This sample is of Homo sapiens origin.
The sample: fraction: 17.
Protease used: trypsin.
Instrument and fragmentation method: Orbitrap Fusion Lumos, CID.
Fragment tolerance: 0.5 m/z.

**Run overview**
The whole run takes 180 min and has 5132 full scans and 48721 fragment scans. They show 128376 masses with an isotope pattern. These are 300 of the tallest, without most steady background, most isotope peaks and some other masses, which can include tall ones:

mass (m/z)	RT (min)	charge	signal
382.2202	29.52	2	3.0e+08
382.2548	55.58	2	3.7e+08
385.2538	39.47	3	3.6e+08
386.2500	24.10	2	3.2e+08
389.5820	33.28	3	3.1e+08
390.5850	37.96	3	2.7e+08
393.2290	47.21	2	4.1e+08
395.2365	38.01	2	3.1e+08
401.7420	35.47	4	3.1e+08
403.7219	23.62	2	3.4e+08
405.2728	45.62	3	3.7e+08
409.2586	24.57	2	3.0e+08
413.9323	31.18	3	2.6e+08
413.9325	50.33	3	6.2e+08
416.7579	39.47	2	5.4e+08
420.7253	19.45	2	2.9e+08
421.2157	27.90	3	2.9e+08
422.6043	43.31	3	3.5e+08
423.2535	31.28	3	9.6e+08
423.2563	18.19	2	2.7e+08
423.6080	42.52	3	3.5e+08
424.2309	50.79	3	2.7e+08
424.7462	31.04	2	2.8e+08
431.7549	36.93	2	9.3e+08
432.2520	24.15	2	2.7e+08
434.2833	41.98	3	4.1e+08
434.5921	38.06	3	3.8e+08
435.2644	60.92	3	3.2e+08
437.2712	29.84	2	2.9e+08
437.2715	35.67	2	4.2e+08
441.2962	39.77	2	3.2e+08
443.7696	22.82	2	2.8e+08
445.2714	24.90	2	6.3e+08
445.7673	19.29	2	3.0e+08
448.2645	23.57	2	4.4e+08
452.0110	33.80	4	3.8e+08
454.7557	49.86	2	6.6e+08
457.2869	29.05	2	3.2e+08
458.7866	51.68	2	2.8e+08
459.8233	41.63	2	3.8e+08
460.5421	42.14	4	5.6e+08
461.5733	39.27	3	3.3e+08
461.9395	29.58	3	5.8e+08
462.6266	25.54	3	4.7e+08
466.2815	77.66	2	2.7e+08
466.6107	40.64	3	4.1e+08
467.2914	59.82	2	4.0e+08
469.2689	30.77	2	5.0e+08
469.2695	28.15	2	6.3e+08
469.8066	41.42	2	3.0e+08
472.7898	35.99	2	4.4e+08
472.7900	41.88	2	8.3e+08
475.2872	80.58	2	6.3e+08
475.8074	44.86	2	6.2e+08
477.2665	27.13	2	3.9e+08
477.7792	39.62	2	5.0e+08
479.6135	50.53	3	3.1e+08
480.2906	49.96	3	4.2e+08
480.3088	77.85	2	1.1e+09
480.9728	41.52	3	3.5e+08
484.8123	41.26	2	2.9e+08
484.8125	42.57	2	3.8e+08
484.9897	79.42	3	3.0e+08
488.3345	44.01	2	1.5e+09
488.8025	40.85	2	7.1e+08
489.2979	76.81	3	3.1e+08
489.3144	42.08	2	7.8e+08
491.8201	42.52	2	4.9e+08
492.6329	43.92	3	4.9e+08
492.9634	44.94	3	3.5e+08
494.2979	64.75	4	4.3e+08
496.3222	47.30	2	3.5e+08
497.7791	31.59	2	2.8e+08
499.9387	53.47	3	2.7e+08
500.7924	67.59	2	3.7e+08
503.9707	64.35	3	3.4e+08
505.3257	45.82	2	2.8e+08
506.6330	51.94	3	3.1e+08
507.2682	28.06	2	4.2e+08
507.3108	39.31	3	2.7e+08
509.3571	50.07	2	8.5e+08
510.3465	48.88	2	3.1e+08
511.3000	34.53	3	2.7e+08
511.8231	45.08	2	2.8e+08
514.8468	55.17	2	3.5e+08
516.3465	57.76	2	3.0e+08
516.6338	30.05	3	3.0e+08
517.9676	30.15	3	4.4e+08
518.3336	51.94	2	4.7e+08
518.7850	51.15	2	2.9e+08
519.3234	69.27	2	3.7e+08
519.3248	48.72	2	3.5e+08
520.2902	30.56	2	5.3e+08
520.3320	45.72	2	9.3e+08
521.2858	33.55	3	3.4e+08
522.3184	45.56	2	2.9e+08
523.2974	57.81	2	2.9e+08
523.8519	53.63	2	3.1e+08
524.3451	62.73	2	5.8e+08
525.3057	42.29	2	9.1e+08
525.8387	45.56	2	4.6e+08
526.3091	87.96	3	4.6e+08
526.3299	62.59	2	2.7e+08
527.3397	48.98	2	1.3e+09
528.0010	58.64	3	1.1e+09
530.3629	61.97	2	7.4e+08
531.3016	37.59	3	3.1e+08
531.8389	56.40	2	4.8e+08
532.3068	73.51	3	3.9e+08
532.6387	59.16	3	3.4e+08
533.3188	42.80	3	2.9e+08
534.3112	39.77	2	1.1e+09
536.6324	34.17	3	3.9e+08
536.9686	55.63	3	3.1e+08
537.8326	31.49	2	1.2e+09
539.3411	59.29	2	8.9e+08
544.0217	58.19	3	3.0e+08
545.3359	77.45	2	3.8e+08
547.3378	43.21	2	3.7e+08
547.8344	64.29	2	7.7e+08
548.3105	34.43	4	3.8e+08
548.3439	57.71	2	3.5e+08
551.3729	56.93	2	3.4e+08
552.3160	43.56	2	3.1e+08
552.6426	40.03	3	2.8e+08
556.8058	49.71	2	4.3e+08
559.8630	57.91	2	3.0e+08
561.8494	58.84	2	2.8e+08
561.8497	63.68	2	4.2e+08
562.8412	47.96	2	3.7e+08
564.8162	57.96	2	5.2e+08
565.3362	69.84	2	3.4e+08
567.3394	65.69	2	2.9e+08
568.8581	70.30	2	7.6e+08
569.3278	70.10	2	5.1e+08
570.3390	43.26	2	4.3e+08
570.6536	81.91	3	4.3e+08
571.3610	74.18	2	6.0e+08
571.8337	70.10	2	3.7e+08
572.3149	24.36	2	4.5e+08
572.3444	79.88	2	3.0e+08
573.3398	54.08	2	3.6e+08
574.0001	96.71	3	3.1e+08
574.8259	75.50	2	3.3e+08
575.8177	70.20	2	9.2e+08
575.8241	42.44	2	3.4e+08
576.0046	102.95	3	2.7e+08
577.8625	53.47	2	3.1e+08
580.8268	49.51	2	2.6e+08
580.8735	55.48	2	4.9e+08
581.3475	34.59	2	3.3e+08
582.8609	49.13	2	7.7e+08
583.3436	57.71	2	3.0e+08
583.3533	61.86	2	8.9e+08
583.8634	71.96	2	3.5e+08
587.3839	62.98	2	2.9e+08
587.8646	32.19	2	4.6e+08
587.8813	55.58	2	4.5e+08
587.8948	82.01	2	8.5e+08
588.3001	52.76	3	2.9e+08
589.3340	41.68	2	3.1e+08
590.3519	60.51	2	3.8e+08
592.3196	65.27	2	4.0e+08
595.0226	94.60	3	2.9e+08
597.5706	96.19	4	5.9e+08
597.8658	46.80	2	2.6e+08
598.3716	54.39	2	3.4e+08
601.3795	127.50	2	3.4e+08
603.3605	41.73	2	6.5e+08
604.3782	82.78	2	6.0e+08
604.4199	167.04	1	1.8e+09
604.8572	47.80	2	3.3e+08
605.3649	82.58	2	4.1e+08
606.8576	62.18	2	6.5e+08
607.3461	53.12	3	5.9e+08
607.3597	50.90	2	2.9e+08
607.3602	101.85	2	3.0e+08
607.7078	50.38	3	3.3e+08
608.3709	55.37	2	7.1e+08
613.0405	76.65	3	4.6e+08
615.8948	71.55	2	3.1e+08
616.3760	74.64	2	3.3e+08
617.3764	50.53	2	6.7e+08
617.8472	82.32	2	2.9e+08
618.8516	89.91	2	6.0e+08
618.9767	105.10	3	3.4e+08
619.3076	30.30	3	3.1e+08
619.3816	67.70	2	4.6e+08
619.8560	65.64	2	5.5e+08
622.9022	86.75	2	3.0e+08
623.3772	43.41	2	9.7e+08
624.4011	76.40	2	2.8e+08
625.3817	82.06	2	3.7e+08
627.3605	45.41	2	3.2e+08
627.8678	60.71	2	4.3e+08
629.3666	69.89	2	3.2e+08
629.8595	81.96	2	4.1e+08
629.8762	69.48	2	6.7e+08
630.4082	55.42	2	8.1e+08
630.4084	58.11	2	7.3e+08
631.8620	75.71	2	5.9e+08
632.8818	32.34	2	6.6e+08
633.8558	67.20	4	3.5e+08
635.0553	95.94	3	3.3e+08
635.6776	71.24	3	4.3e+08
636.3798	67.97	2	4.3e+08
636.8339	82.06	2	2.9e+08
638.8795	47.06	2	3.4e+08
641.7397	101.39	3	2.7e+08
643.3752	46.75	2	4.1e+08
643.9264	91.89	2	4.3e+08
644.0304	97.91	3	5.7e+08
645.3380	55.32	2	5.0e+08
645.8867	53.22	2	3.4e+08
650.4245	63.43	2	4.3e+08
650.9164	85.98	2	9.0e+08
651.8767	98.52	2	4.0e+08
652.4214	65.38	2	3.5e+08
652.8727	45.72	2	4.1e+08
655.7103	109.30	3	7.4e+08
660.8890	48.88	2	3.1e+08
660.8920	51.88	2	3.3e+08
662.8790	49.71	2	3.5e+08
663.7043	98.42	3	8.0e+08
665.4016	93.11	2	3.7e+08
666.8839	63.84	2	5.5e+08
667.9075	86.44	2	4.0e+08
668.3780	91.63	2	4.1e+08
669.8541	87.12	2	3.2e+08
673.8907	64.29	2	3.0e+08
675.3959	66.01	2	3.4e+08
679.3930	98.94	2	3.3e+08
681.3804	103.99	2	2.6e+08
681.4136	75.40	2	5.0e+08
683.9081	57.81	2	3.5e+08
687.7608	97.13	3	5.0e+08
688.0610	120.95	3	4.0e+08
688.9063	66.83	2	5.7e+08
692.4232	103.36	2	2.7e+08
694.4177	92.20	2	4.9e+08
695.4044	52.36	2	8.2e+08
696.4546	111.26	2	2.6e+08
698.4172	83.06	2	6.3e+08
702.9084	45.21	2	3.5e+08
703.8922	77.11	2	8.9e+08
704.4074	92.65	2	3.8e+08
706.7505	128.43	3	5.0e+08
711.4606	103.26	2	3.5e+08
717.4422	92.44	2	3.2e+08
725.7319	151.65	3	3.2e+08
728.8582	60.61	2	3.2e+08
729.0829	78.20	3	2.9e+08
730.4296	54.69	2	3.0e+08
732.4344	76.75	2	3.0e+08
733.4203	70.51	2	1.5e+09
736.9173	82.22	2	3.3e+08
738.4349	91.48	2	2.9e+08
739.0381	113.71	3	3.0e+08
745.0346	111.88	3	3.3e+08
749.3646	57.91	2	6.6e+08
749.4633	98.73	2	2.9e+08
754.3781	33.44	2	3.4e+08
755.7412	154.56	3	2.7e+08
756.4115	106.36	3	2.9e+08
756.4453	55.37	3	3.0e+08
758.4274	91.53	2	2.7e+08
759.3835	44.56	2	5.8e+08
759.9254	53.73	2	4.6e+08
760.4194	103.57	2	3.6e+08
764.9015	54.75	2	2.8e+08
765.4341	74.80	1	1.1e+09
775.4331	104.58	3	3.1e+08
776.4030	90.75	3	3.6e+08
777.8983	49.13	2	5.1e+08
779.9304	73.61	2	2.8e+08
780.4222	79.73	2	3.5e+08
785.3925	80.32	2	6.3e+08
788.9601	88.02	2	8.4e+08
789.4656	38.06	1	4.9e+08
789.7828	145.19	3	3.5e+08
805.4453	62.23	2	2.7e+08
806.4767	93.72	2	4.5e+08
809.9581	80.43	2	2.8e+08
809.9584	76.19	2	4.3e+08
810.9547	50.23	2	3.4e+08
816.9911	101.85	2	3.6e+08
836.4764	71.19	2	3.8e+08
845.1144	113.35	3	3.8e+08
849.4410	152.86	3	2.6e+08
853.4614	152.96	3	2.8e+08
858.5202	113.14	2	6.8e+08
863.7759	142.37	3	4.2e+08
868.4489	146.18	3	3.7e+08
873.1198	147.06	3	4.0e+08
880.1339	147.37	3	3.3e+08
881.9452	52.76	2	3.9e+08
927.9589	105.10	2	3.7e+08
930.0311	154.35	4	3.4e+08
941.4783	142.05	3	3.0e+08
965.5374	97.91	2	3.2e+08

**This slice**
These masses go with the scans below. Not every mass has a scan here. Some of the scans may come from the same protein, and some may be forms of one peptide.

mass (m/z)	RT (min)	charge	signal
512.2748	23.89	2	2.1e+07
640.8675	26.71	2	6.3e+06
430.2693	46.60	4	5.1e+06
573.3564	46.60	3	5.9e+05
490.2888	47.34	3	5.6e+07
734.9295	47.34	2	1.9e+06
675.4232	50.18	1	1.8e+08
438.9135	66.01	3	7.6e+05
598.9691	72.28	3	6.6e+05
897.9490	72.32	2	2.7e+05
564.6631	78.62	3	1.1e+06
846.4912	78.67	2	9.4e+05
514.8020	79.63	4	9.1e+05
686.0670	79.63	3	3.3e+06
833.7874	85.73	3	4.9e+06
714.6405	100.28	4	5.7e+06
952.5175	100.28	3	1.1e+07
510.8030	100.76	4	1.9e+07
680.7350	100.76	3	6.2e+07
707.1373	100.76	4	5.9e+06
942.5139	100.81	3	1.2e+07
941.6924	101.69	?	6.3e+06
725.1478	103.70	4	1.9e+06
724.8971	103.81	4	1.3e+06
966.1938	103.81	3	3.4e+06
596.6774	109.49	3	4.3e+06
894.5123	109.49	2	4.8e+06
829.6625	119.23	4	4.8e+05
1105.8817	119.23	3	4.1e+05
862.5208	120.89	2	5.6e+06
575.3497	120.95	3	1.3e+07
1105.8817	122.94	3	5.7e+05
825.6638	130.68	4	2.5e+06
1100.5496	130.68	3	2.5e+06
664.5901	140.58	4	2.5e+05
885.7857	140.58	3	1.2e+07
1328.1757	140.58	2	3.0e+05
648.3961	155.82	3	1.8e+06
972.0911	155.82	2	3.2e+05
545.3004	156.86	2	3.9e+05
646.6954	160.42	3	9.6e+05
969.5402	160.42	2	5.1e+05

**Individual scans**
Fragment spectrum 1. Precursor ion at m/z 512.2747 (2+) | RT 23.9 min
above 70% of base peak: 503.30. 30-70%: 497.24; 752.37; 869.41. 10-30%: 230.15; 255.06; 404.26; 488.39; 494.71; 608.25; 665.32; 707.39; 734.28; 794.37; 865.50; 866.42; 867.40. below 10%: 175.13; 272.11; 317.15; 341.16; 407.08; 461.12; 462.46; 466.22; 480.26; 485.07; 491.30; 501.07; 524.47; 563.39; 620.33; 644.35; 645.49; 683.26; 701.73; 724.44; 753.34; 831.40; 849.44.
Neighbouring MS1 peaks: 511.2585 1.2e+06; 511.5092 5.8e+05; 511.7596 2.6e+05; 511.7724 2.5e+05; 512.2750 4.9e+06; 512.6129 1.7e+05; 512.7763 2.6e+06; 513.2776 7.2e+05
Marked peaks: 503.30 parent-H2O 2+; 752.37 b(6); 255.06 y(2)-NH3; 665.32 b(5); 707.39 y(7); 404.26 b(2); 734.28 b(6)-H2O; 608.25 b(4); 620.33 y(6); 724.44 a(6); 849.44 b(7); 753.34 b(6) isotope; 272.11 y(2); 317.15 b(1); 563.39 y(5); 175.13 y(1); 461.12 b(3); 341.16 y(3)-H2O; 831.40 b(7)-H2O
ID: (tmt)-SSGFGSPR
Estimated confidence: almost certain
Runners-up: nothing close

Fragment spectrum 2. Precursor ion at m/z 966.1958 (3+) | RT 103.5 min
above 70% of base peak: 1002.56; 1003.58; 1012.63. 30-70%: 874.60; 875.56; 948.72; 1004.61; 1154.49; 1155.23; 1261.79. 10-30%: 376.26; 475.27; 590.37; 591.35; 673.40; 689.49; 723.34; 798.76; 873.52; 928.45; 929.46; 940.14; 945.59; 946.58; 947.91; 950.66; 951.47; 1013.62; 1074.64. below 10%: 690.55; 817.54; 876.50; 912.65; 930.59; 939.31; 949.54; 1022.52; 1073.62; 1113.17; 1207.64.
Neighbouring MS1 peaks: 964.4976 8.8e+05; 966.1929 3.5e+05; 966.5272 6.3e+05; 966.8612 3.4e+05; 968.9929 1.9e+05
Marked peaks: 1012.63 y(17) 2+; 1002.56 b(7); 874.60 y(6); 1154.49 b(20) 2+; 875.56 y(6) isotope; 590.37 y(3); 945.59 y(7); 376.26 y(1); 689.49 y(4); 873.52 b(6); 947.91 y(16) 2+; 946.58 y(7) isotope; 591.35 y(3) isotope; 475.27 y(2); 673.40 b(4); 798.76 b(13) 2+ or y(13)-H2O 2+; 690.55 y(4) isotope; 912.65 b(15) 2+; 817.54 y(5); 1073.62 y(8)
ID: (tmt)-NTDISIEPPSAQLEVQAGQVDVK(tmt)
Estimated confidence: almost certain
Runners-up: nothing close

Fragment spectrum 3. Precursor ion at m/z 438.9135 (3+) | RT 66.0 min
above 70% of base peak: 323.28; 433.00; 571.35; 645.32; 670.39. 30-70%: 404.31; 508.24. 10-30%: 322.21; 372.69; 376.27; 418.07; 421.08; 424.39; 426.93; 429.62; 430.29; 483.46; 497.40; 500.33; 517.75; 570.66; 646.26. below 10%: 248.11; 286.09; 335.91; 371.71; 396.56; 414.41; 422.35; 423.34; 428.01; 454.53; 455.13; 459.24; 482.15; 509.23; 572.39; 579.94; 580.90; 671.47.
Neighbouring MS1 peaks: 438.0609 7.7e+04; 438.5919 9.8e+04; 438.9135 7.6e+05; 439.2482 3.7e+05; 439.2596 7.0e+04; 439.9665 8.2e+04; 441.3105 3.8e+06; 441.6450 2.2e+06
Marked peaks: 433.00 parent-H2O 3+; 645.32 y(4); 323.28 y(4) 2+; 670.39 b(5); 571.35 b(4); 508.24 y(3); 404.31 b(6) 2+; 500.33 b(3); 372.69 y(5) 2+; 646.26 y(4) isotope; 497.40 b(7) 2+; 322.21 y(2); 509.23 y(3) isotope; 286.09 b(4) 2+; 572.39 b(4) isotope; 671.47 b(5) isotope; 335.91 b(5) 2+
ID: (tmt)-GVNAVHWFR
Estimated confidence: almost certain
Runners-up: nothing close

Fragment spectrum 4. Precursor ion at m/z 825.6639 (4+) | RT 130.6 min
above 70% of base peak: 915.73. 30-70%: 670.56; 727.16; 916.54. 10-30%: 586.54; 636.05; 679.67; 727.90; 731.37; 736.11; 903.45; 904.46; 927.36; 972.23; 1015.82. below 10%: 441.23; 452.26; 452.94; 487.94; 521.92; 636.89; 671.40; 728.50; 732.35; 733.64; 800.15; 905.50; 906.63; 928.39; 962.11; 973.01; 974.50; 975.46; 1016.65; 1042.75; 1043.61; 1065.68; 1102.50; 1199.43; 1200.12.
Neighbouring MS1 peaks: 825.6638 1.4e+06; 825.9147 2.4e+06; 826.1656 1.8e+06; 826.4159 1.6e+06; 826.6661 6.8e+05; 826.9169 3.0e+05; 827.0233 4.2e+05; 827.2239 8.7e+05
Marked peaks: 915.73 y(18) 2+; 636.05 b(10) 2+; 903.45 y(9); 1015.82 y(20) 2+; 586.54 b(9) 2+; 679.67 b(11) 2+; 736.11 b(12) 2+; 904.46 y(9) isotope; 731.37 b(5); 972.23 y(19) 2+; 1042.75 b(8); 906.63 y(18)-H2O 2+; 452.26 y(9) 2+; 974.50 y(10); 1043.61 b(8) isotope; 487.94 y(10) 2+; 1102.50 y(11)
ID: (tmt)-AEVMAPDVEVSLPSVETDVQAPGSMLDGAR
Estimated confidence: highly likely
Runners-up: nothing close

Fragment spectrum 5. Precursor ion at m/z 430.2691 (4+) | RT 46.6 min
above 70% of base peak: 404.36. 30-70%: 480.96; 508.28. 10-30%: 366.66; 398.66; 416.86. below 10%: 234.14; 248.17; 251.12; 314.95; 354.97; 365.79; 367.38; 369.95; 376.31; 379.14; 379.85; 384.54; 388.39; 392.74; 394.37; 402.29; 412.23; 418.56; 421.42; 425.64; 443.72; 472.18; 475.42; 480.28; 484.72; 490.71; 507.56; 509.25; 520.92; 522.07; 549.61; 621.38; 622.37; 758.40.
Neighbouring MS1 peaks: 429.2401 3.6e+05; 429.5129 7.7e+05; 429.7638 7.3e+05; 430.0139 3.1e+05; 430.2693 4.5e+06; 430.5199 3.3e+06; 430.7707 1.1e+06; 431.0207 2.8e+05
Marked peaks: 404.36 y(6) 3+; 480.96 y(4) 2+; 508.28 b(2); 416.86 y(3) 2+; 366.66 y(5) 3+; 621.38 b(3); 509.25 b(2) isotope; 367.38 y(2) 2+; 379.85 b(4) 2+; 443.72 b(5) 2+; 480.28 a(2); 376.31 y(1); 622.37 b(3) isotope; 758.40 b(4)
ID: (tmt)-YDLHQVK(tmt)K(tmt)
Estimated confidence: almost certain
Runners-up: nothing close

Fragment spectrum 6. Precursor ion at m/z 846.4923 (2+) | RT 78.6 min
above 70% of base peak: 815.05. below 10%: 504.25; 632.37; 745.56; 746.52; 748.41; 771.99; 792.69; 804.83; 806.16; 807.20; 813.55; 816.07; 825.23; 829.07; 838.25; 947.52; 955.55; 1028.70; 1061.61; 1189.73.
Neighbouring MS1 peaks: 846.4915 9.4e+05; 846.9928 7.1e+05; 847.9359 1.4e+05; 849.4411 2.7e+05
Marked peaks: 504.25 y(3); 947.52 b(6); 632.37 y(4)
ID: (tmt)-EQLM(ox)TVLQAGK(tmt)
Estimated confidence: highly likely
Runners-up: nothing close

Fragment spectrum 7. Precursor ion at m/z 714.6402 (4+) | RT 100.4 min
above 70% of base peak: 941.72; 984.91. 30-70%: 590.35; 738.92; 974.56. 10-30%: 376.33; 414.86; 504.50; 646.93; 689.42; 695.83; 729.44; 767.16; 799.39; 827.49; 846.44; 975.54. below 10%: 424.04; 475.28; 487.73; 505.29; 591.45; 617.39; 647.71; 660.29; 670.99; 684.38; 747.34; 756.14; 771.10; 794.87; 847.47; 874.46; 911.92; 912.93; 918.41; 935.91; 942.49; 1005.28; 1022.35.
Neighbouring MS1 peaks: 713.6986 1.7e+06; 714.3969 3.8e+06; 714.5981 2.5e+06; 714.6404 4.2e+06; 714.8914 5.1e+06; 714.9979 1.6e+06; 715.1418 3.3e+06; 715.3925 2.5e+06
Marked peaks: 941.72 y(16) 2+; 974.56 b(7); 590.35 y(3); 376.33 y(1); 799.39 y(5)-H2O; 846.44 b(6); 975.54 b(7) isotope; 729.44 b(5)-H2O; 689.42 y(4); 874.46 y(6); 747.34 b(5); 487.73 b(7) 2+; 475.28 y(2); 660.29 b(4); 591.45 y(3) isotope; 847.47 b(6) isotope
ID: (tmt)-TTDLSVQPPSADLEVQAGQVDVK(tmt)
Estimated confidence: highly likely
Runners-up: nothing close

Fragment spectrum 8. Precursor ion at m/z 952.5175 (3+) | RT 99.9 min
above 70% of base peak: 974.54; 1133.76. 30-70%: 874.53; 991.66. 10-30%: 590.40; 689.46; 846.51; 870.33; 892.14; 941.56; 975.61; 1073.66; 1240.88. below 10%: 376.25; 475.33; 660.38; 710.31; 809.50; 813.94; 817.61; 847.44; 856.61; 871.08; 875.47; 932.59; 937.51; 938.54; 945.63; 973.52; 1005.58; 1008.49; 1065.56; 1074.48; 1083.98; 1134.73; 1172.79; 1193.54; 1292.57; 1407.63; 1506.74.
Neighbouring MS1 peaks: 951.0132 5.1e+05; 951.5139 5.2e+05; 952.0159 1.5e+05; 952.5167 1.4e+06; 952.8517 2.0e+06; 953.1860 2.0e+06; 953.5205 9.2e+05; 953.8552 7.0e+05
Same neutral mass as scan 7, at another charge and at about the same time. Shared peaks include that scan's b(6), b(7), y(1), y(2), y(3), y(4), y(6) and y(16) 2+.
Marked peaks: 974.54 b(7); 1133.76 b(20) 2+; 991.66 b(17) 2+; 874.53 y(6); 590.40 y(3); 941.56 y(16) 2+; 846.51 b(6); 975.61 b(7) isotope; 1240.88 b(22) 2+; 689.46 y(4); 1073.66 y(8); 892.14 b(15) 2+; 376.25 y(1); 475.33 y(2); 875.47 y(6) isotope; 932.59 y(16)-H2O 2+; 1005.58 y(17) 2+; 1172.79 y(9); 817.61 y(5); 856.61 y(6)-H2O; 945.63 y(7); 660.38 b(4); 1083.98 b(19) 2+; 847.44 b(6) isotope; 1074.48 y(8) isotope
ID: (tmt)-TTDLSVQPPSADLEVQAGQVDVK(tmt)
Estimated confidence: almost certain
Runners-up: nothing close

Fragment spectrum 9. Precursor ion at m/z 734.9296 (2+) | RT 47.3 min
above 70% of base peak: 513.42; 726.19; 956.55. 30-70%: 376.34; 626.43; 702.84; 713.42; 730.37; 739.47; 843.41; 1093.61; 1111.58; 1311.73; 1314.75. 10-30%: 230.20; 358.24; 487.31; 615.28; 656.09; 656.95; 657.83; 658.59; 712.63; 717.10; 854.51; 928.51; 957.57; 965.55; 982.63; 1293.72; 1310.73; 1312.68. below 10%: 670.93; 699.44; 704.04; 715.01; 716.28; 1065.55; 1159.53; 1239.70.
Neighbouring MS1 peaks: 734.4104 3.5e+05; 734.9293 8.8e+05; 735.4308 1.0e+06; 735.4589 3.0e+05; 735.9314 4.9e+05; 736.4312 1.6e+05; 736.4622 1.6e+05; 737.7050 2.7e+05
Marked peaks: 726.19 parent-H2O 2+; 956.55 b(6); 513.42 y(2); 1093.61 b(7); 376.34 y(1); 843.41 b(5); 626.43 y(3); 739.47 y(4); 730.37 b(4); 1111.58 y(7); 982.63 y(6); 487.31 b(2); 965.55 y(6)-NH3; 615.28 b(3); 358.24 b(1); 957.57 b(6) isotope; 854.51 y(5); 928.51 a(6)
ID: (tmt)-QEQDLLHK(tmt)
Estimated confidence: almost certain
Runners-up: nothing close

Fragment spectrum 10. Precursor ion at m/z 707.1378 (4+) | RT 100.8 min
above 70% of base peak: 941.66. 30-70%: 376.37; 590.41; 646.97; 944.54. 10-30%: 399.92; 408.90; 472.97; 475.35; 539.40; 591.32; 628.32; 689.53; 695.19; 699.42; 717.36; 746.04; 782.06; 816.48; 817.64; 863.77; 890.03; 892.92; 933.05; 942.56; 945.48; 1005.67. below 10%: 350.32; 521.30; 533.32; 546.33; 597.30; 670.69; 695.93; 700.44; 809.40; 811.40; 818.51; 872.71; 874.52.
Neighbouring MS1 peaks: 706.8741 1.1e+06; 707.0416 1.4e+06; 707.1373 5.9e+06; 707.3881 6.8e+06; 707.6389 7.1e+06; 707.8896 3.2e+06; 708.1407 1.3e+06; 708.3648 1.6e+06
Marked peaks: 941.66 y(16) 2+; 944.54 b(7); 590.41 y(3); 376.37 y(1); 816.48 b(6); 1005.67 y(17) 2+; 689.53 y(4); 475.35 y(2); 717.36 b(5); 591.32 y(3) isotope; 892.92 y(15) 2+; 521.30 b(8) 2+; 874.52 y(6)
ID: (tmt)-ATDLSVQPPSADLEVQAGQVDVK(tmt)
Estimated confidence: almost certain
Runners-up: nothing close

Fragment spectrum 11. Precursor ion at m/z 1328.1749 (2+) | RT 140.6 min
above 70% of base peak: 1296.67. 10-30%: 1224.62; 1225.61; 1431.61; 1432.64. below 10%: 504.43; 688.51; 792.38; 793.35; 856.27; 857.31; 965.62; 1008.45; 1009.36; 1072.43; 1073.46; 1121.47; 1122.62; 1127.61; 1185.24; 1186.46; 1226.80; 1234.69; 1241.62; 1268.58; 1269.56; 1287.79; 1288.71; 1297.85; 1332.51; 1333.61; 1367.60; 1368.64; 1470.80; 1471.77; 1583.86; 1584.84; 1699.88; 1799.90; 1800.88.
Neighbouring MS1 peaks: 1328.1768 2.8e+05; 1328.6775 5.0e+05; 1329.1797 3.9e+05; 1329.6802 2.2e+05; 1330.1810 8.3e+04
Marked peaks: 1224.62 y(8); 1225.61 y(8) isotope; 1431.61 b(10); 1072.43 b(7); 792.38 y(11) 2+; 856.27 b(5); 1583.86 y(11); 1470.80 y(10); 1471.77 y(10) isotope; 857.31 b(5) isotope; 1332.51 b(9); 1127.61 y(7)
ID: (tmt)-M(ox)SNYDTDLFVPYFEAIQK(tmt)
Estimated confidence: highly likely
Runners-up: nothing close

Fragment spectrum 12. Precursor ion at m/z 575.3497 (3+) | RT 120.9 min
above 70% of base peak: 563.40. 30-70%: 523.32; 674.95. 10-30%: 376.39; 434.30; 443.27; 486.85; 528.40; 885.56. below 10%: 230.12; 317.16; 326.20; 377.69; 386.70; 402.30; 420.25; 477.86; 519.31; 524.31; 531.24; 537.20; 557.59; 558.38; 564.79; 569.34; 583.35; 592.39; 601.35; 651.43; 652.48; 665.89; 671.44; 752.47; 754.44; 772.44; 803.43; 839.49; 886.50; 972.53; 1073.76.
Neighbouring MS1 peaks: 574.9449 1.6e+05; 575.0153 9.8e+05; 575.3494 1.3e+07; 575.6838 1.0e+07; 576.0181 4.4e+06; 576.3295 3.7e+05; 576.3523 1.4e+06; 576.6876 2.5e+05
Marked peaks: 674.95 b(10) 2+; 523.32 y(2); 376.39 y(1); 528.40 b(8)-H2O 2+; 434.30 b(6)-H2O 2+; 885.56 b(6); 443.27 b(6) 2+; 486.85 b(7) 2+; 651.43 y(3); 601.35 b(9) 2+; 839.49 y(5); 592.39 b(9)-H2O 2+; 972.53 b(7); 524.31 y(2) isotope; 477.86 b(7)-H2O 2+; 772.44 b(5); 317.16 b(1); 402.30 a(2); 420.25 y(5) 2+; 386.70 b(5) 2+; 752.47 y(4); 671.44 b(4); 569.34 parent-H2O 3+; 377.69 b(5)-H2O 2+; 537.20 b(8) 2+; 886.50 b(6) isotope; 652.48 y(3) isotope
ID: (tmt)-SLLQTLSTQFK(tmt)
Estimated confidence: almost certain
Runners-up: nothing close

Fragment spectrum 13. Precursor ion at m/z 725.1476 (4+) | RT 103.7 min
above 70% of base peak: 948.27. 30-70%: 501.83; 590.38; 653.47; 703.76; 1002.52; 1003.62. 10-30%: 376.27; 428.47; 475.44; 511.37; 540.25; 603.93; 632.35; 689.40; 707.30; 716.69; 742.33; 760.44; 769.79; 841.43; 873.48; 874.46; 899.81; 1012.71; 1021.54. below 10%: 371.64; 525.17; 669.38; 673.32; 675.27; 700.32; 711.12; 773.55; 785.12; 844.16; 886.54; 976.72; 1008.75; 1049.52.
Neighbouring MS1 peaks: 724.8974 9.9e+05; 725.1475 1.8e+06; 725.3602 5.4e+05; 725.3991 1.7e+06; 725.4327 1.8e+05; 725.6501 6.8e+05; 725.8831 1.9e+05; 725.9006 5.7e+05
Marked peaks: 948.27 y(16) 2+; 590.38 y(3); 1002.52 b(7); 1003.62 b(7) isotope; 501.83 b(7) 2+; 1012.71 y(17) 2+; 376.27 y(1); 760.44 b(5); 742.33 b(5)-H2O or b(12) 2+; 899.81 y(15) 2+; 689.40 y(4); 873.48 b(6); 475.44 y(2); 673.32 b(4); 976.72 b(16) 2+
ID: (tmt)-NTDISIEPPSAQLEVQAGQVDVK(tmt) selected as M+1
Estimated confidence: highly likely
Runners-up: nothing close

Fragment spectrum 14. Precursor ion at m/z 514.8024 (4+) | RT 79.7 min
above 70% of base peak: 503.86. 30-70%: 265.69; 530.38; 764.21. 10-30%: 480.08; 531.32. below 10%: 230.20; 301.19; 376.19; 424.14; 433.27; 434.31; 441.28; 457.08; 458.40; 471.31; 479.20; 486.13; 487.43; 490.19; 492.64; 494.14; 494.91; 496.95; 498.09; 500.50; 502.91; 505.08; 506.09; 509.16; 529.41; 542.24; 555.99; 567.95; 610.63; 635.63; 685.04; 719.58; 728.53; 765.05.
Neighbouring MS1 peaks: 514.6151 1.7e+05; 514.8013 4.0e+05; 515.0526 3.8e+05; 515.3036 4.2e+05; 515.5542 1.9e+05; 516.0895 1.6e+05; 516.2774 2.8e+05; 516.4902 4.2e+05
Marked peaks: 764.21 b(10) 2+; 530.38 y(3); 265.69 y(3) 2+; 531.32 y(3) isotope; 433.27 y(2); 728.53 b(9) 2+; 376.19 y(1); 685.04 b(8) 2+; 635.63 b(7) 2+; 441.28 b(3) 2+; 434.31 y(2) isotope
ID: (tmt)-FK(tmt)M(ox)PSFGVSAPGK(tmt)
Estimated confidence: almost certain
Runners-up: nothing close

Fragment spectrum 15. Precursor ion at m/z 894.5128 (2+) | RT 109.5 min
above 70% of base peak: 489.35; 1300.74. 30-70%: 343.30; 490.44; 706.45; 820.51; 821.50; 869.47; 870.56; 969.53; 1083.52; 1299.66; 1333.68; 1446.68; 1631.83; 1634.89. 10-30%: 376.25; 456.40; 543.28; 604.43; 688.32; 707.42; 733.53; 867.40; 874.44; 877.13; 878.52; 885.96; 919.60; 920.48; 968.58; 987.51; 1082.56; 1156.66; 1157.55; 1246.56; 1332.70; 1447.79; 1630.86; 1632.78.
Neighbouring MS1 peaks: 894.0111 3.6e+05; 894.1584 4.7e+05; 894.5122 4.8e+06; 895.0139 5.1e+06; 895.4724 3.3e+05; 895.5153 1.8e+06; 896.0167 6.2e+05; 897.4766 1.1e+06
Marked peaks: 489.35 y(2); 1299.66 b(9); 869.47 b(5); 820.51 y(5); 343.30 b(1); 706.45 b(4); 870.56 b(5) isotope; 968.58 b(6); 1332.70 y(9); 543.28 b(3); 1082.56 y(7); 1156.66 a(8); 688.32 b(4)-H2O; 456.40 b(2); 919.60 y(6); 707.42 b(4) isotope; 733.53 y(4); 604.43 y(3); 376.25 y(1)
ID: (tmt)-IISYYVSEDLK(tmt)
Estimated confidence: almost certain
Runners-up: nothing close

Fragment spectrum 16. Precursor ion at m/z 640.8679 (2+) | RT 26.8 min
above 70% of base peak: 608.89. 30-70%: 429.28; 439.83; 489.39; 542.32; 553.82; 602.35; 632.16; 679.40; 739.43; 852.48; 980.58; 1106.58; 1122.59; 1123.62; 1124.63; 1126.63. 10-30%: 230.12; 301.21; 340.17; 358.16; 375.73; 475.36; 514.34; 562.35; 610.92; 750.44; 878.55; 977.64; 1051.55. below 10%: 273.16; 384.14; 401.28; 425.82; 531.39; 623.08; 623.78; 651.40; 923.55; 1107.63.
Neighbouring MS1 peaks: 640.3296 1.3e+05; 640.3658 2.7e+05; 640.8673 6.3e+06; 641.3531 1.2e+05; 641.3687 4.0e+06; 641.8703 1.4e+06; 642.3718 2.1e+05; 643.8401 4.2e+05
Marked peaks: 1106.58 b(9); 439.83 b(7) 2+; 980.58 y(9); 632.16 parent-H2O 2+; 542.32 b(4); 739.43 y(6); 679.40 b(5); 489.39 b(8) 2+; 553.82 b(9) 2+; 602.35 y(5); 852.48 y(7); 429.28 b(3); 750.44 b(6); 878.55 b(7); 340.17 b(2)-H2O; 375.73 b(6) 2+; 301.21 b(1); 977.64 b(8); 514.34 a(4); 358.16 b(2); 531.39 y(4); 923.55 y(8); 273.16 a(1); 401.28 a(3); 651.40 a(5); 1107.63 b(9) isotope
ID: (tmt)-AGALHAQVER
Estimated confidence: almost certain
Runners-up: nothing close

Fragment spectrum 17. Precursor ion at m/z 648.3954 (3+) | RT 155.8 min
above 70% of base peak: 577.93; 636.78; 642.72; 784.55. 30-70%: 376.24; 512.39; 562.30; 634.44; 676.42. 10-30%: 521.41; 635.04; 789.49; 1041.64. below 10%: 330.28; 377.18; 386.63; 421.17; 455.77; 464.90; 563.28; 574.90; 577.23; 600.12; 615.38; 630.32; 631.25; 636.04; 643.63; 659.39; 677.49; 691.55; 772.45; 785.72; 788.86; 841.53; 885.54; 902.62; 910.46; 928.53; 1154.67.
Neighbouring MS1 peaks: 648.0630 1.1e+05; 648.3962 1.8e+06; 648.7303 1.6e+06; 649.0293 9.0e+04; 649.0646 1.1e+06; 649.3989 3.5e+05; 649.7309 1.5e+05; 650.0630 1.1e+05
Marked peaks: 577.93 b(8) 2+; 784.55 b(11) 2+; 642.72 parent-H2O 3+; 634.44 b(9) 2+; 676.42 y(3); 512.39 b(7)-H2O 2+; 562.30 y(2); 376.24 y(1); 521.41 b(7) 2+; 789.49 y(4); 1041.64 b(7); 455.77 b(6)-H2O 2+; 772.45 y(4)-NH3; 1154.67 b(8); 659.39 y(3)-NH3; 691.55 b(10) 2+; 677.49 y(3) isotope; 902.62 y(5); 563.28 y(2) isotope; 928.53 b(6); 910.46 b(6)-H2O; 841.53 b(5); 464.90 b(6) 2+; 885.54 y(5)-NH3; 377.18 y(1) isotope
ID: (tmt)-LQEIQSLLINWK(tmt)
Estimated confidence: almost certain
Runners-up: nothing close

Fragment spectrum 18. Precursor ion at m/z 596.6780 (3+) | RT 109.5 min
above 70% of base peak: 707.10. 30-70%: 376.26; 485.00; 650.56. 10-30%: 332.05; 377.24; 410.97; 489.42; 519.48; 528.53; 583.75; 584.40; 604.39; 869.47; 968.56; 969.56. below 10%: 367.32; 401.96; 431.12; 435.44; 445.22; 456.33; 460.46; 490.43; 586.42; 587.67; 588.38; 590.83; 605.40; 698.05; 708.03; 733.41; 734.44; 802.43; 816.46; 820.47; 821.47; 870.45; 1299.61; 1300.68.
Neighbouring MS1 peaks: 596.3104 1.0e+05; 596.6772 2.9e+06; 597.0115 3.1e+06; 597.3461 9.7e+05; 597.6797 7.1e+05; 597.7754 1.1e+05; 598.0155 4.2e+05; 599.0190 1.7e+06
The same neutral mass as scan 15, in a different charge state and at about the same time. Recurring here: scan 15's b(5), b(6), b(9), y(1), y(2), y(3), y(4) and y(5).
Marked peaks: 707.10 b(10) 2+; 376.26 y(1); 485.00 b(6) 2+; 650.56 b(9) 2+; 968.56 b(6); 604.39 y(3); 489.42 y(2); 583.75 b(8)-H2O 2+; 528.53 b(7) 2+; 377.24 y(1) isotope; 969.56 b(6) isotope; 869.47 b(5); 519.48 b(7)-H2O 2+; 410.97 y(5) 2+; 820.47 y(5); 605.40 y(3) isotope; 870.45 b(5) isotope; 590.83 parent-H2O 3+; 435.44 b(5) 2+; 1299.61 b(9); 733.41 y(4); 1300.68 b(9) isotope; 821.47 y(5) isotope; 490.43 y(2) isotope; 586.42 y(3)-H2O; 802.43 y(5)-H2O; 734.44 y(4) isotope; 460.46 y(6) 2+; 367.32 y(4) 2+; 698.05 b(10)-H2O 2+; 456.33 b(2)
ID: (tmt)-IISYYVSEDLK(tmt)
Estimated confidence: almost certain
Runners-up: nothing close

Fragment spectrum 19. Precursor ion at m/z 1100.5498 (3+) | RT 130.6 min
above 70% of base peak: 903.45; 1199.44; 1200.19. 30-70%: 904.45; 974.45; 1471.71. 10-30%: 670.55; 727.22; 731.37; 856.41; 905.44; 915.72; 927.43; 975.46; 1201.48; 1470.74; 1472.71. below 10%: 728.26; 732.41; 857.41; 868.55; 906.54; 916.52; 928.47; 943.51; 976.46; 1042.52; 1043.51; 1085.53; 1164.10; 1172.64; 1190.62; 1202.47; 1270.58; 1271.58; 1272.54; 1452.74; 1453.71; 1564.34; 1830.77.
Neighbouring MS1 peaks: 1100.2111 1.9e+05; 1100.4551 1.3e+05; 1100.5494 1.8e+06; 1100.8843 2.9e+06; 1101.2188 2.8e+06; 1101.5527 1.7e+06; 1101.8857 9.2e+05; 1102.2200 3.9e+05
The same neutral mass as scan 4, in a different charge state and at about the same time. Shared peaks include scan 4's b(5), b(8), y(9), y(10) and y(18) 2+.
Marked peaks: 1199.44 b(21) 2+; 903.45 y(9); 904.45 y(9) isotope; 974.45 y(10); 1470.74 b(12); 975.46 y(10) isotope; 731.37 b(5); 915.72 y(18) 2+; 1201.48 y(12); 1270.58 b(10); 1042.52 b(8); 1271.58 b(10) isotope; 1452.74 b(12)-H2O; 1085.53 y(11)-NH3; 1043.51 b(8) isotope; 1453.71 b(12)-H2O isotope; 868.55 b(15)-H2O 2+; 1202.47 y(12) isotope; 943.51 b(7)
ID: (tmt)-AEVMAPDVEVSLPSVETDVQAPGSMLDGAR
Estimated confidence: highly likely
Runners-up: nothing close

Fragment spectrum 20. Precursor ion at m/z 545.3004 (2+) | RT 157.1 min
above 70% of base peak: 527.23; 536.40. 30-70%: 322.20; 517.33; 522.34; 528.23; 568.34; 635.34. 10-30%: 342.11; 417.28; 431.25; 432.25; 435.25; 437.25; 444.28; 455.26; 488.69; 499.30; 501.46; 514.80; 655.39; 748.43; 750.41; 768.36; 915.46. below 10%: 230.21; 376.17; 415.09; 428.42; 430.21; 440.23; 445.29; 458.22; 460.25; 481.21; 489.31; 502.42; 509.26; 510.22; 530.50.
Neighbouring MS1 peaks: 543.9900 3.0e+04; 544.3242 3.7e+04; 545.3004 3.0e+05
Marked peaks: no assignments
ID: unknown

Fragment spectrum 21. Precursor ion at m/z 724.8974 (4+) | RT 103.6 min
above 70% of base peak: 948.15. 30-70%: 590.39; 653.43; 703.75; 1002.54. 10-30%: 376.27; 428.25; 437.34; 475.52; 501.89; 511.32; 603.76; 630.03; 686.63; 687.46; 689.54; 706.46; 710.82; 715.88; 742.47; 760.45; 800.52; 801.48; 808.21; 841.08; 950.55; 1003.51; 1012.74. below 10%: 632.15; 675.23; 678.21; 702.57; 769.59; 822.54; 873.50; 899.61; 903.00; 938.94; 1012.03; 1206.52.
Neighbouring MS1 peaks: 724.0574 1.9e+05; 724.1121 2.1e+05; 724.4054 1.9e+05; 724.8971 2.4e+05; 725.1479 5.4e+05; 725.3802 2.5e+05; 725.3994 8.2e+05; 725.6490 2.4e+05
The same neutral mass as scan 2, in a different charge state and at about the same time. Recurring here: scan 2's b(6), b(7), y(1), y(2), y(3), y(4), y(16) 2+ and y(17) 2+.
Marked peaks: 948.15 y(16) 2+; 1002.54 b(7); 590.39 y(3); 1012.74 y(17) 2+; 760.45 b(5); 1003.51 b(7) isotope; 376.27 y(1); 800.52 y(5)-NH3; 475.52 y(2); 501.89 b(7) 2+; 689.54 y(4); 428.25 b(2)-NH3; 899.61 y(15) 2+; 873.50 b(6); 1012.03 b(17) 2+; 678.21 b(11) 2+
ID: (tmt)-NTDISIEPPSAQLEVQAGQVDVK(tmt)
Estimated confidence: highly likely
Runners-up: nothing close

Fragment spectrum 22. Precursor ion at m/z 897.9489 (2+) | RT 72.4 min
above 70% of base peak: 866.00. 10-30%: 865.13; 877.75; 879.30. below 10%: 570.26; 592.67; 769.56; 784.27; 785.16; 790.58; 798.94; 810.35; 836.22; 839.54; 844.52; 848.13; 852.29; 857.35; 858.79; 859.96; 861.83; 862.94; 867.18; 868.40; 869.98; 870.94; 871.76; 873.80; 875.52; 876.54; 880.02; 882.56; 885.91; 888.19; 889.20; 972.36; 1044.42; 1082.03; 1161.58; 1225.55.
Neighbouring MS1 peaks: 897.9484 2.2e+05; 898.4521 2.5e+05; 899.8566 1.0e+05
Marked peaks: 570.26 y(5); 1225.55 b(9); 882.56 b(6); 1044.42 y(9)
ID: (tmt)-M(ox)SLSSMEVDVQAPR
Estimated confidence: highly likely
Runners-up: (tmt)-MSLSSM(ox)EVDVQAPR, less likely

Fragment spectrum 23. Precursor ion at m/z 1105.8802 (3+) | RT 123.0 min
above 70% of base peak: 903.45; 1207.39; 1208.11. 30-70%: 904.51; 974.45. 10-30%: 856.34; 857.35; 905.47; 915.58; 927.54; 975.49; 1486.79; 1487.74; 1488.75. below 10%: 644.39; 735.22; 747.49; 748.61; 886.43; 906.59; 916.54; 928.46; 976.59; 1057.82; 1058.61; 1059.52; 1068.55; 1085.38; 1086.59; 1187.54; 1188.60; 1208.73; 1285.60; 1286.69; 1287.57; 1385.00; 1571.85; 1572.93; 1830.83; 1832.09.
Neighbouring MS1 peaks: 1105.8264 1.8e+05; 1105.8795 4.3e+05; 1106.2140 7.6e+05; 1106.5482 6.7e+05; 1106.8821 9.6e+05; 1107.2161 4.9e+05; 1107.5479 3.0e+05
Relative to scan 19, this peptide measures about 15.99 Da heavier. Shared peaks include scan 19's y(9), y(10) and y(18) 2+. Shifted by that mass, divided by the ion's charge: scan 19's b(5) to 747.49, b(8) to 1058.61, b(10) to 1286.69, b(12) to 1486.79, b(21) 2+ to 1207.39.
Marked peaks: 1207.39 b(21) 2+; 903.45 y(9); 974.45 y(10); 1486.79 b(12); 1487.74 b(12) isotope; 975.49 y(10) isotope; 915.58 y(18) 2+; 1187.54 b(9); 747.49 b(5); 1058.61 b(8); 1286.69 b(10); 1188.60 b(9) isotope; 644.39 y(6)-H2O; 886.43 y(9)-NH3; 1285.60 y(25) 2+
ID: (tmt)-AEVM(ox)APDVEVSLPSVETDVQAPGSMLDGAR
Estimated confidence: about even
Runners-up: nothing close

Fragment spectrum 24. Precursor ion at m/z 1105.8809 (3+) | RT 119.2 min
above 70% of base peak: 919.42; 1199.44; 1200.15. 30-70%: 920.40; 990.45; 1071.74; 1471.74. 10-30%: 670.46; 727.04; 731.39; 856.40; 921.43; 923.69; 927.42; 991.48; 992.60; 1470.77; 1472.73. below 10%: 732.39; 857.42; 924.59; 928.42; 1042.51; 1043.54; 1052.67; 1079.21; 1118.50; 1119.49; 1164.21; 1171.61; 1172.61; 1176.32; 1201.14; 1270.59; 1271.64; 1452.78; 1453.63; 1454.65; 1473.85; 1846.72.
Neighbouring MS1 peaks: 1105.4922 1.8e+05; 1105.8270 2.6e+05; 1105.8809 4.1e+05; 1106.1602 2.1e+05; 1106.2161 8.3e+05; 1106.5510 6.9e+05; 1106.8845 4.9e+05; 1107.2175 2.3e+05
Relative to scan 19, this peptide measures about 15.99 Da heavier. The peaks in common include that scan's b(5), b(8), b(10), b(12) and b(21) 2+. Shifted by that mass, divided by the ion's charge: scan 19's y(9) to 919.42, y(10) to 990.45, y(18) 2+ to 923.69.
Marked peaks: 1199.44 b(21) 2+; 919.42 y(9); 920.40 y(9) isotope; 990.45 y(10); 1470.77 b(12); 991.48 y(10) isotope; 923.69 y(18) 2+; 731.39 b(5); 1270.59 b(10); 732.39 b(5) isotope; 1452.78 b(12)-H2O; 1118.50 y(11); 1042.51 b(8); 1119.49 y(11) isotope; 1171.61 b(9); 1453.63 b(12)-H2O isotope
ID: (tmt)-AEVMAPDVEVSLPSVETDVQAPGSM(ox)LDGAR
Estimated confidence: highly likely
Runners-up: nothing close

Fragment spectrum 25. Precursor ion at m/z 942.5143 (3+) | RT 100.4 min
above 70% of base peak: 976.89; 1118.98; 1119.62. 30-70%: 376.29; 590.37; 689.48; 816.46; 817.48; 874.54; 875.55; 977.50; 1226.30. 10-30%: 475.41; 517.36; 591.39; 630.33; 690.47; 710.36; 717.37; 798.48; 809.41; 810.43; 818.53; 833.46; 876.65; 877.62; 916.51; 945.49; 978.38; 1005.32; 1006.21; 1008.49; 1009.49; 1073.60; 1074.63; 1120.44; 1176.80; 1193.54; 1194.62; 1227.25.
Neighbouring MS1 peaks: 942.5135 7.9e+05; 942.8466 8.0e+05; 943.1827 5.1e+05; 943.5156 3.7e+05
The same neutral mass as scan 10, at another charge and at about the same time. The peaks in common include scan 10's b(5), b(6), y(1), y(2), y(3), y(4) and y(6).
Marked peaks: 1118.98 b(20) 2+; 976.89 b(17) 2+; 874.54 y(6); 590.37 y(3); 875.55 y(6) isotope; 817.48 y(5); 816.46 b(6); 376.29 y(1); 689.48 y(4); 517.36 b(3); 475.41 y(2); 591.39 y(3) isotope; 818.53 y(5) isotope; 1073.60 y(8); 916.51 a(7); 690.47 y(4) isotope; 717.37 b(5); 945.49 y(7); 1074.63 y(8) isotope; 630.33 b(4); 1005.32 b(18) 2+ or y(17) 2+; 798.48 b(6)-H2O
ID: (tmt)-ATDLSVQPPSADLEVQAGQVDVK(tmt)
Estimated confidence: almost certain
Runners-up: nothing close

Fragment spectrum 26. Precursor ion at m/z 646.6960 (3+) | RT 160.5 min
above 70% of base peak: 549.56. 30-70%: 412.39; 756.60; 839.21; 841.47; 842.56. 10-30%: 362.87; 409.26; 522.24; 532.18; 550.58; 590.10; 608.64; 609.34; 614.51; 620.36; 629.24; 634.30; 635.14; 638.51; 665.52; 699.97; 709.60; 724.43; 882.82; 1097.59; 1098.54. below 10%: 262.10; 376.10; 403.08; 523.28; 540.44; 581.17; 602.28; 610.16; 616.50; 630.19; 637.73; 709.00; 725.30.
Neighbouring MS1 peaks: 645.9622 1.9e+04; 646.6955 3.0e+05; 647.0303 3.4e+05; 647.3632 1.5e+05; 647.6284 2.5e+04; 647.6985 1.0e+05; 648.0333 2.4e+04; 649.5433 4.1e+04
Marked peaks: 549.56 y(9) 2+; 841.47 b(6); 756.60 b(12)-H2O 2+; 839.21 b(13) 2+; 842.56 b(6) isotope; 609.34 y(5); 1097.59 y(9); 882.82 b(14) 2+; 665.52 b(10) 2+; 409.26 y(3); 724.43 b(5)-H2O; 699.97 b(11)-H2O 2+; 522.24 y(4); 262.10 y(2); 540.44 y(9)-H2O 2+; 709.00 b(11) 2+; 610.16 y(5) isotope; 523.28 y(4) isotope
ID: (tmt)-NSPLTVPMFLSLFSR
Estimated confidence: highly likely
Runners-up: nothing close

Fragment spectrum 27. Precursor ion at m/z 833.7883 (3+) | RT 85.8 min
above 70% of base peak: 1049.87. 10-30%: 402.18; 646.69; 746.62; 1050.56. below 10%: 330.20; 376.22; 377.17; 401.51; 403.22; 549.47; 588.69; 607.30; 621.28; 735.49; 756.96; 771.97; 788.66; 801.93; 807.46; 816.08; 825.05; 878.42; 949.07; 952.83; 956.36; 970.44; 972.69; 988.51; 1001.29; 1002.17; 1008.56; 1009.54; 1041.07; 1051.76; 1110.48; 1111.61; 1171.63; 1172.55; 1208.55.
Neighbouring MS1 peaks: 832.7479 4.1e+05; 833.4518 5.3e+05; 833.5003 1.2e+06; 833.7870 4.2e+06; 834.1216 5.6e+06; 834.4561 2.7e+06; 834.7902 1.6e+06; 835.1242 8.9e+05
Marked peaks: 1049.87 y(17) 2+; 402.18 b(2); 746.62 y(11) 2+; 646.69 y(9) 2+; 952.83 y(15) 2+; 1001.29 y(16) 2+; 988.51 y(7); 1208.55 b(10); 1008.56 b(8); 403.22 b(2) isotope
ID: (tmt)-GDPPPISDAEFRPSSEIVK(tmt)
Estimated confidence: almost certain
Runners-up: nothing close

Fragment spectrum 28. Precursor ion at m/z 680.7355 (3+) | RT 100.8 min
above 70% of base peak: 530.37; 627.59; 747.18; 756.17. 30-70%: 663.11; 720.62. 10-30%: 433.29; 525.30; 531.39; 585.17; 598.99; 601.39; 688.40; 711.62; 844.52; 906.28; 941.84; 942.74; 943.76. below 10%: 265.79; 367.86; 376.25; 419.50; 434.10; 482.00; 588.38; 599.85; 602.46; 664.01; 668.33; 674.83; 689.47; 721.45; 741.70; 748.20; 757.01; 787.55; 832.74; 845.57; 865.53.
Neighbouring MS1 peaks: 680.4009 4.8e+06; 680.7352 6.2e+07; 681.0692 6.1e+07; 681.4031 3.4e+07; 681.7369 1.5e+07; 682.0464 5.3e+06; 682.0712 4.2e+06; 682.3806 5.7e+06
Compared with scan 14, the neutral mass is about 16.00 Da lighter. Recurring here: scan 14's y(1), y(2), y(3) and y(3) 2+. Shifted by that mass, divided by the ion's charge: that scan's b(7) 2+ to 627.59, b(9) 2+ to 720.62, b(10) 2+ to 756.17.
Marked peaks: 530.37 y(3); 756.17 b(10) 2+; 627.59 b(7) 2+; 747.18 b(10)-H2O 2+; 720.62 b(9) 2+; 711.62 b(9)-H2O 2+; 688.40 y(5); 531.39 y(3) isotope; 598.99 b(6) 2+; 433.29 y(2); 601.39 y(4); 525.30 b(5) 2+; 844.52 y(7); 376.25 y(1); 265.79 y(3) 2+; 689.47 y(5) isotope; 865.53 b(3); 845.57 y(7) isotope; 602.46 y(4) isotope; 787.55 y(6); 588.38 y(10) 2+; 434.10 y(2) isotope; 367.86 b(2) 2+; 482.00 b(4) 2+
ID: (tmt)-FK(tmt)MPSFGVSAPGK(tmt)
Estimated confidence: almost certain
Runners-up: nothing close

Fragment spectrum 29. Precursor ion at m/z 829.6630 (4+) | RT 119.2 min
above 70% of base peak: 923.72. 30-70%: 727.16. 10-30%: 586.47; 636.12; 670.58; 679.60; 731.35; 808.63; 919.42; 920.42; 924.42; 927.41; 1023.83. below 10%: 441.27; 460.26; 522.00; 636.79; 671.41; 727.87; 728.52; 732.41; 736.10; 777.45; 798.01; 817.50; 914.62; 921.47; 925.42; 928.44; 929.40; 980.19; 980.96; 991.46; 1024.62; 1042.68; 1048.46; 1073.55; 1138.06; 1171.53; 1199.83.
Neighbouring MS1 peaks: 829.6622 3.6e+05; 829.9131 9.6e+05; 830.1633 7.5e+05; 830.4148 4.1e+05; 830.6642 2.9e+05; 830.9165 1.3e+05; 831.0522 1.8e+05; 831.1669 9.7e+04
The same neutral mass as scan 24, in a different charge state and at about the same time. Recurring here: that scan's b(5), b(8), b(9), y(9) and y(18) 2+.
Marked peaks: 923.72 y(18) 2+; 1023.83 y(20) 2+; 919.42 y(9); 586.47 b(9) 2+; 731.35 b(5); 636.12 b(10) 2+; 920.42 y(9) isotope; 679.60 b(11) 2+; 980.19 y(19) 2+; 736.10 b(12) 2+; 732.41 b(5) isotope; 460.26 y(9) 2+; 1042.68 b(8); 914.62 y(18)-H2O 2+; 1171.53 b(9)
ID: (tmt)-AEVMAPDVEVSLPSVETDVQAPGSM(ox)LDGAR
Estimated confidence: about even
Runners-up: nothing close

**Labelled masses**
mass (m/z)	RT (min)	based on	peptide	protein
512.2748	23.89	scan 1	(tmt)-SSGFGSPR	PLEKHG3
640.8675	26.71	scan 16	(tmt)-AGALHAQVER	MYBBP1A
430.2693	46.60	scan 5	(tmt)-YDLHQVK(tmt)K(tmt)	MYBBP1A
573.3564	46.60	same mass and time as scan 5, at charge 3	(tmt)-YDLHQVK(tmt)K(tmt)	MYBBP1A
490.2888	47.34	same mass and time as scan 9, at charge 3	(tmt)-QEQDLLHK(tmt)	MYBBP1A
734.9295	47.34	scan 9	(tmt)-QEQDLLHK(tmt)	MYBBP1A
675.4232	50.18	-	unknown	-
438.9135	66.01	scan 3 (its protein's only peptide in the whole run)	(tmt)-GVNAVHWFR	CRY1 (rests on one peptide)
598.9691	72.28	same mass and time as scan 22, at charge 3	(tmt)-M(ox)SLSSMEVDVQAPR (site uncertain)	AHNAK2
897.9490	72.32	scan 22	(tmt)-M(ox)SLSSMEVDVQAPR (site uncertain)	AHNAK2
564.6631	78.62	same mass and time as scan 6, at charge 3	(tmt)-EQLM(ox)TVLQAGK(tmt)	MYBBP1A
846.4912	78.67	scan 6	(tmt)-EQLM(ox)TVLQAGK(tmt)	MYBBP1A
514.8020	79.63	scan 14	(tmt)-FK(tmt)M(ox)PSFGVSAPGK(tmt)	AHNAK2
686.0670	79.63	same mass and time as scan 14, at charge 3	(tmt)-FK(tmt)M(ox)PSFGVSAPGK(tmt)	AHNAK2
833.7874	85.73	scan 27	(tmt)-GDPPPISDAEFRPSSEIVK(tmt)	PLEKHG3
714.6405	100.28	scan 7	(tmt)-TTDLSVQPPSADLEVQAGQVDVK(tmt)	AHNAK2
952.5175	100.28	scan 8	(tmt)-TTDLSVQPPSADLEVQAGQVDVK(tmt)	AHNAK2
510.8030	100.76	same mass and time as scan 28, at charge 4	(tmt)-FK(tmt)MPSFGVSAPGK(tmt)	AHNAK2
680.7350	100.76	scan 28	(tmt)-FK(tmt)MPSFGVSAPGK(tmt)	AHNAK2
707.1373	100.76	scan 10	(tmt)-ATDLSVQPPSADLEVQAGQVDVK(tmt)	AHNAK2
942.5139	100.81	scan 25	(tmt)-ATDLSVQPPSADLEVQAGQVDVK(tmt)	AHNAK2
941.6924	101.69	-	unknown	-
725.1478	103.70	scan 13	(tmt)-NTDISIEPPSAQLEVQAGQVDVK(tmt) selected as M+1	AHNAK2
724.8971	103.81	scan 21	(tmt)-NTDISIEPPSAQLEVQAGQVDVK(tmt)	AHNAK2
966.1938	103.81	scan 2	(tmt)-NTDISIEPPSAQLEVQAGQVDVK(tmt)	AHNAK2
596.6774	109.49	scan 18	(tmt)-IISYYVSEDLK(tmt)	SWAP70
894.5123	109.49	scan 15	(tmt)-IISYYVSEDLK(tmt)	SWAP70
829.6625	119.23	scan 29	(tmt)-AEVMAPDVEVSLPSVETDVQAPGSM(ox)LDGAR (uncertain)	AHNAK2, if the peptide is right
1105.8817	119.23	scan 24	(tmt)-AEVMAPDVEVSLPSVETDVQAPGSM(ox)LDGAR	AHNAK2
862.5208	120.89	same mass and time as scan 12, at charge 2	(tmt)-SLLQTLSTQFK(tmt)	MYBBP1A
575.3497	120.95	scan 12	(tmt)-SLLQTLSTQFK(tmt)	MYBBP1A
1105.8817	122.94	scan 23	(tmt)-AEVM(ox)APDVEVSLPSVETDVQAPGSMLDGAR (uncertain)	AHNAK2, if the peptide is right
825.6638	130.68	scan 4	(tmt)-AEVMAPDVEVSLPSVETDVQAPGSMLDGAR	AHNAK2
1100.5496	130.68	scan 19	(tmt)-AEVMAPDVEVSLPSVETDVQAPGSMLDGAR	AHNAK2
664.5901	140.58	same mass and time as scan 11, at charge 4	(tmt)-M(ox)SNYDTDLFVPYFEAIQK(tmt)	AARS1
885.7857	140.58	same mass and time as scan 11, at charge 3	(tmt)-M(ox)SNYDTDLFVPYFEAIQK(tmt)	AARS1
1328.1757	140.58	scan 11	(tmt)-M(ox)SNYDTDLFVPYFEAIQK(tmt)	AARS1
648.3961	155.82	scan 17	(tmt)-LQEIQSLLINWK(tmt)	PLEKHG3
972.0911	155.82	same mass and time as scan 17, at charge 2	(tmt)-LQEIQSLLINWK(tmt)	PLEKHG3
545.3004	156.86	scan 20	unknown	-
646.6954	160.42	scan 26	(tmt)-NSPLTVPMFLSLFSR	MYBBP1A
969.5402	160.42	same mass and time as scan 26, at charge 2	(tmt)-NSPLTVPMFLSLFSR	MYBBP1A

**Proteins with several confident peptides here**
- Scans 1, 17 and 27: 3 peptides of Pleckstrin homology domain-containing family G member 3 (PLEKHG3, A1L390). These scans cover residues 282-293, 626-633 and 798-816 of its 1219 residues.
- Scans 2, 4, 7, 8, 10, 13, 14, 19, 21, 22, 24, 25 and 28: 6 peptides of Protein AHNAK2 (AHNAK2, Q8IVF2). These scans cover residues 794-807, 838-850, 2363-2385, 3188-3210, 4013-4035 and 4580-4609 of its 5795 residues. Scans 23 and 29 may belong here too.
- Scans 5, 6, 9, 12, 16 and 26: 6 peptides of Myb-binding protein 1A (MYBBP1A, Q9BQG0). These scans cover residues 119-126, 519-529, 758-768, 867-874, 897-906 and 990-1004 of its 1328 residues.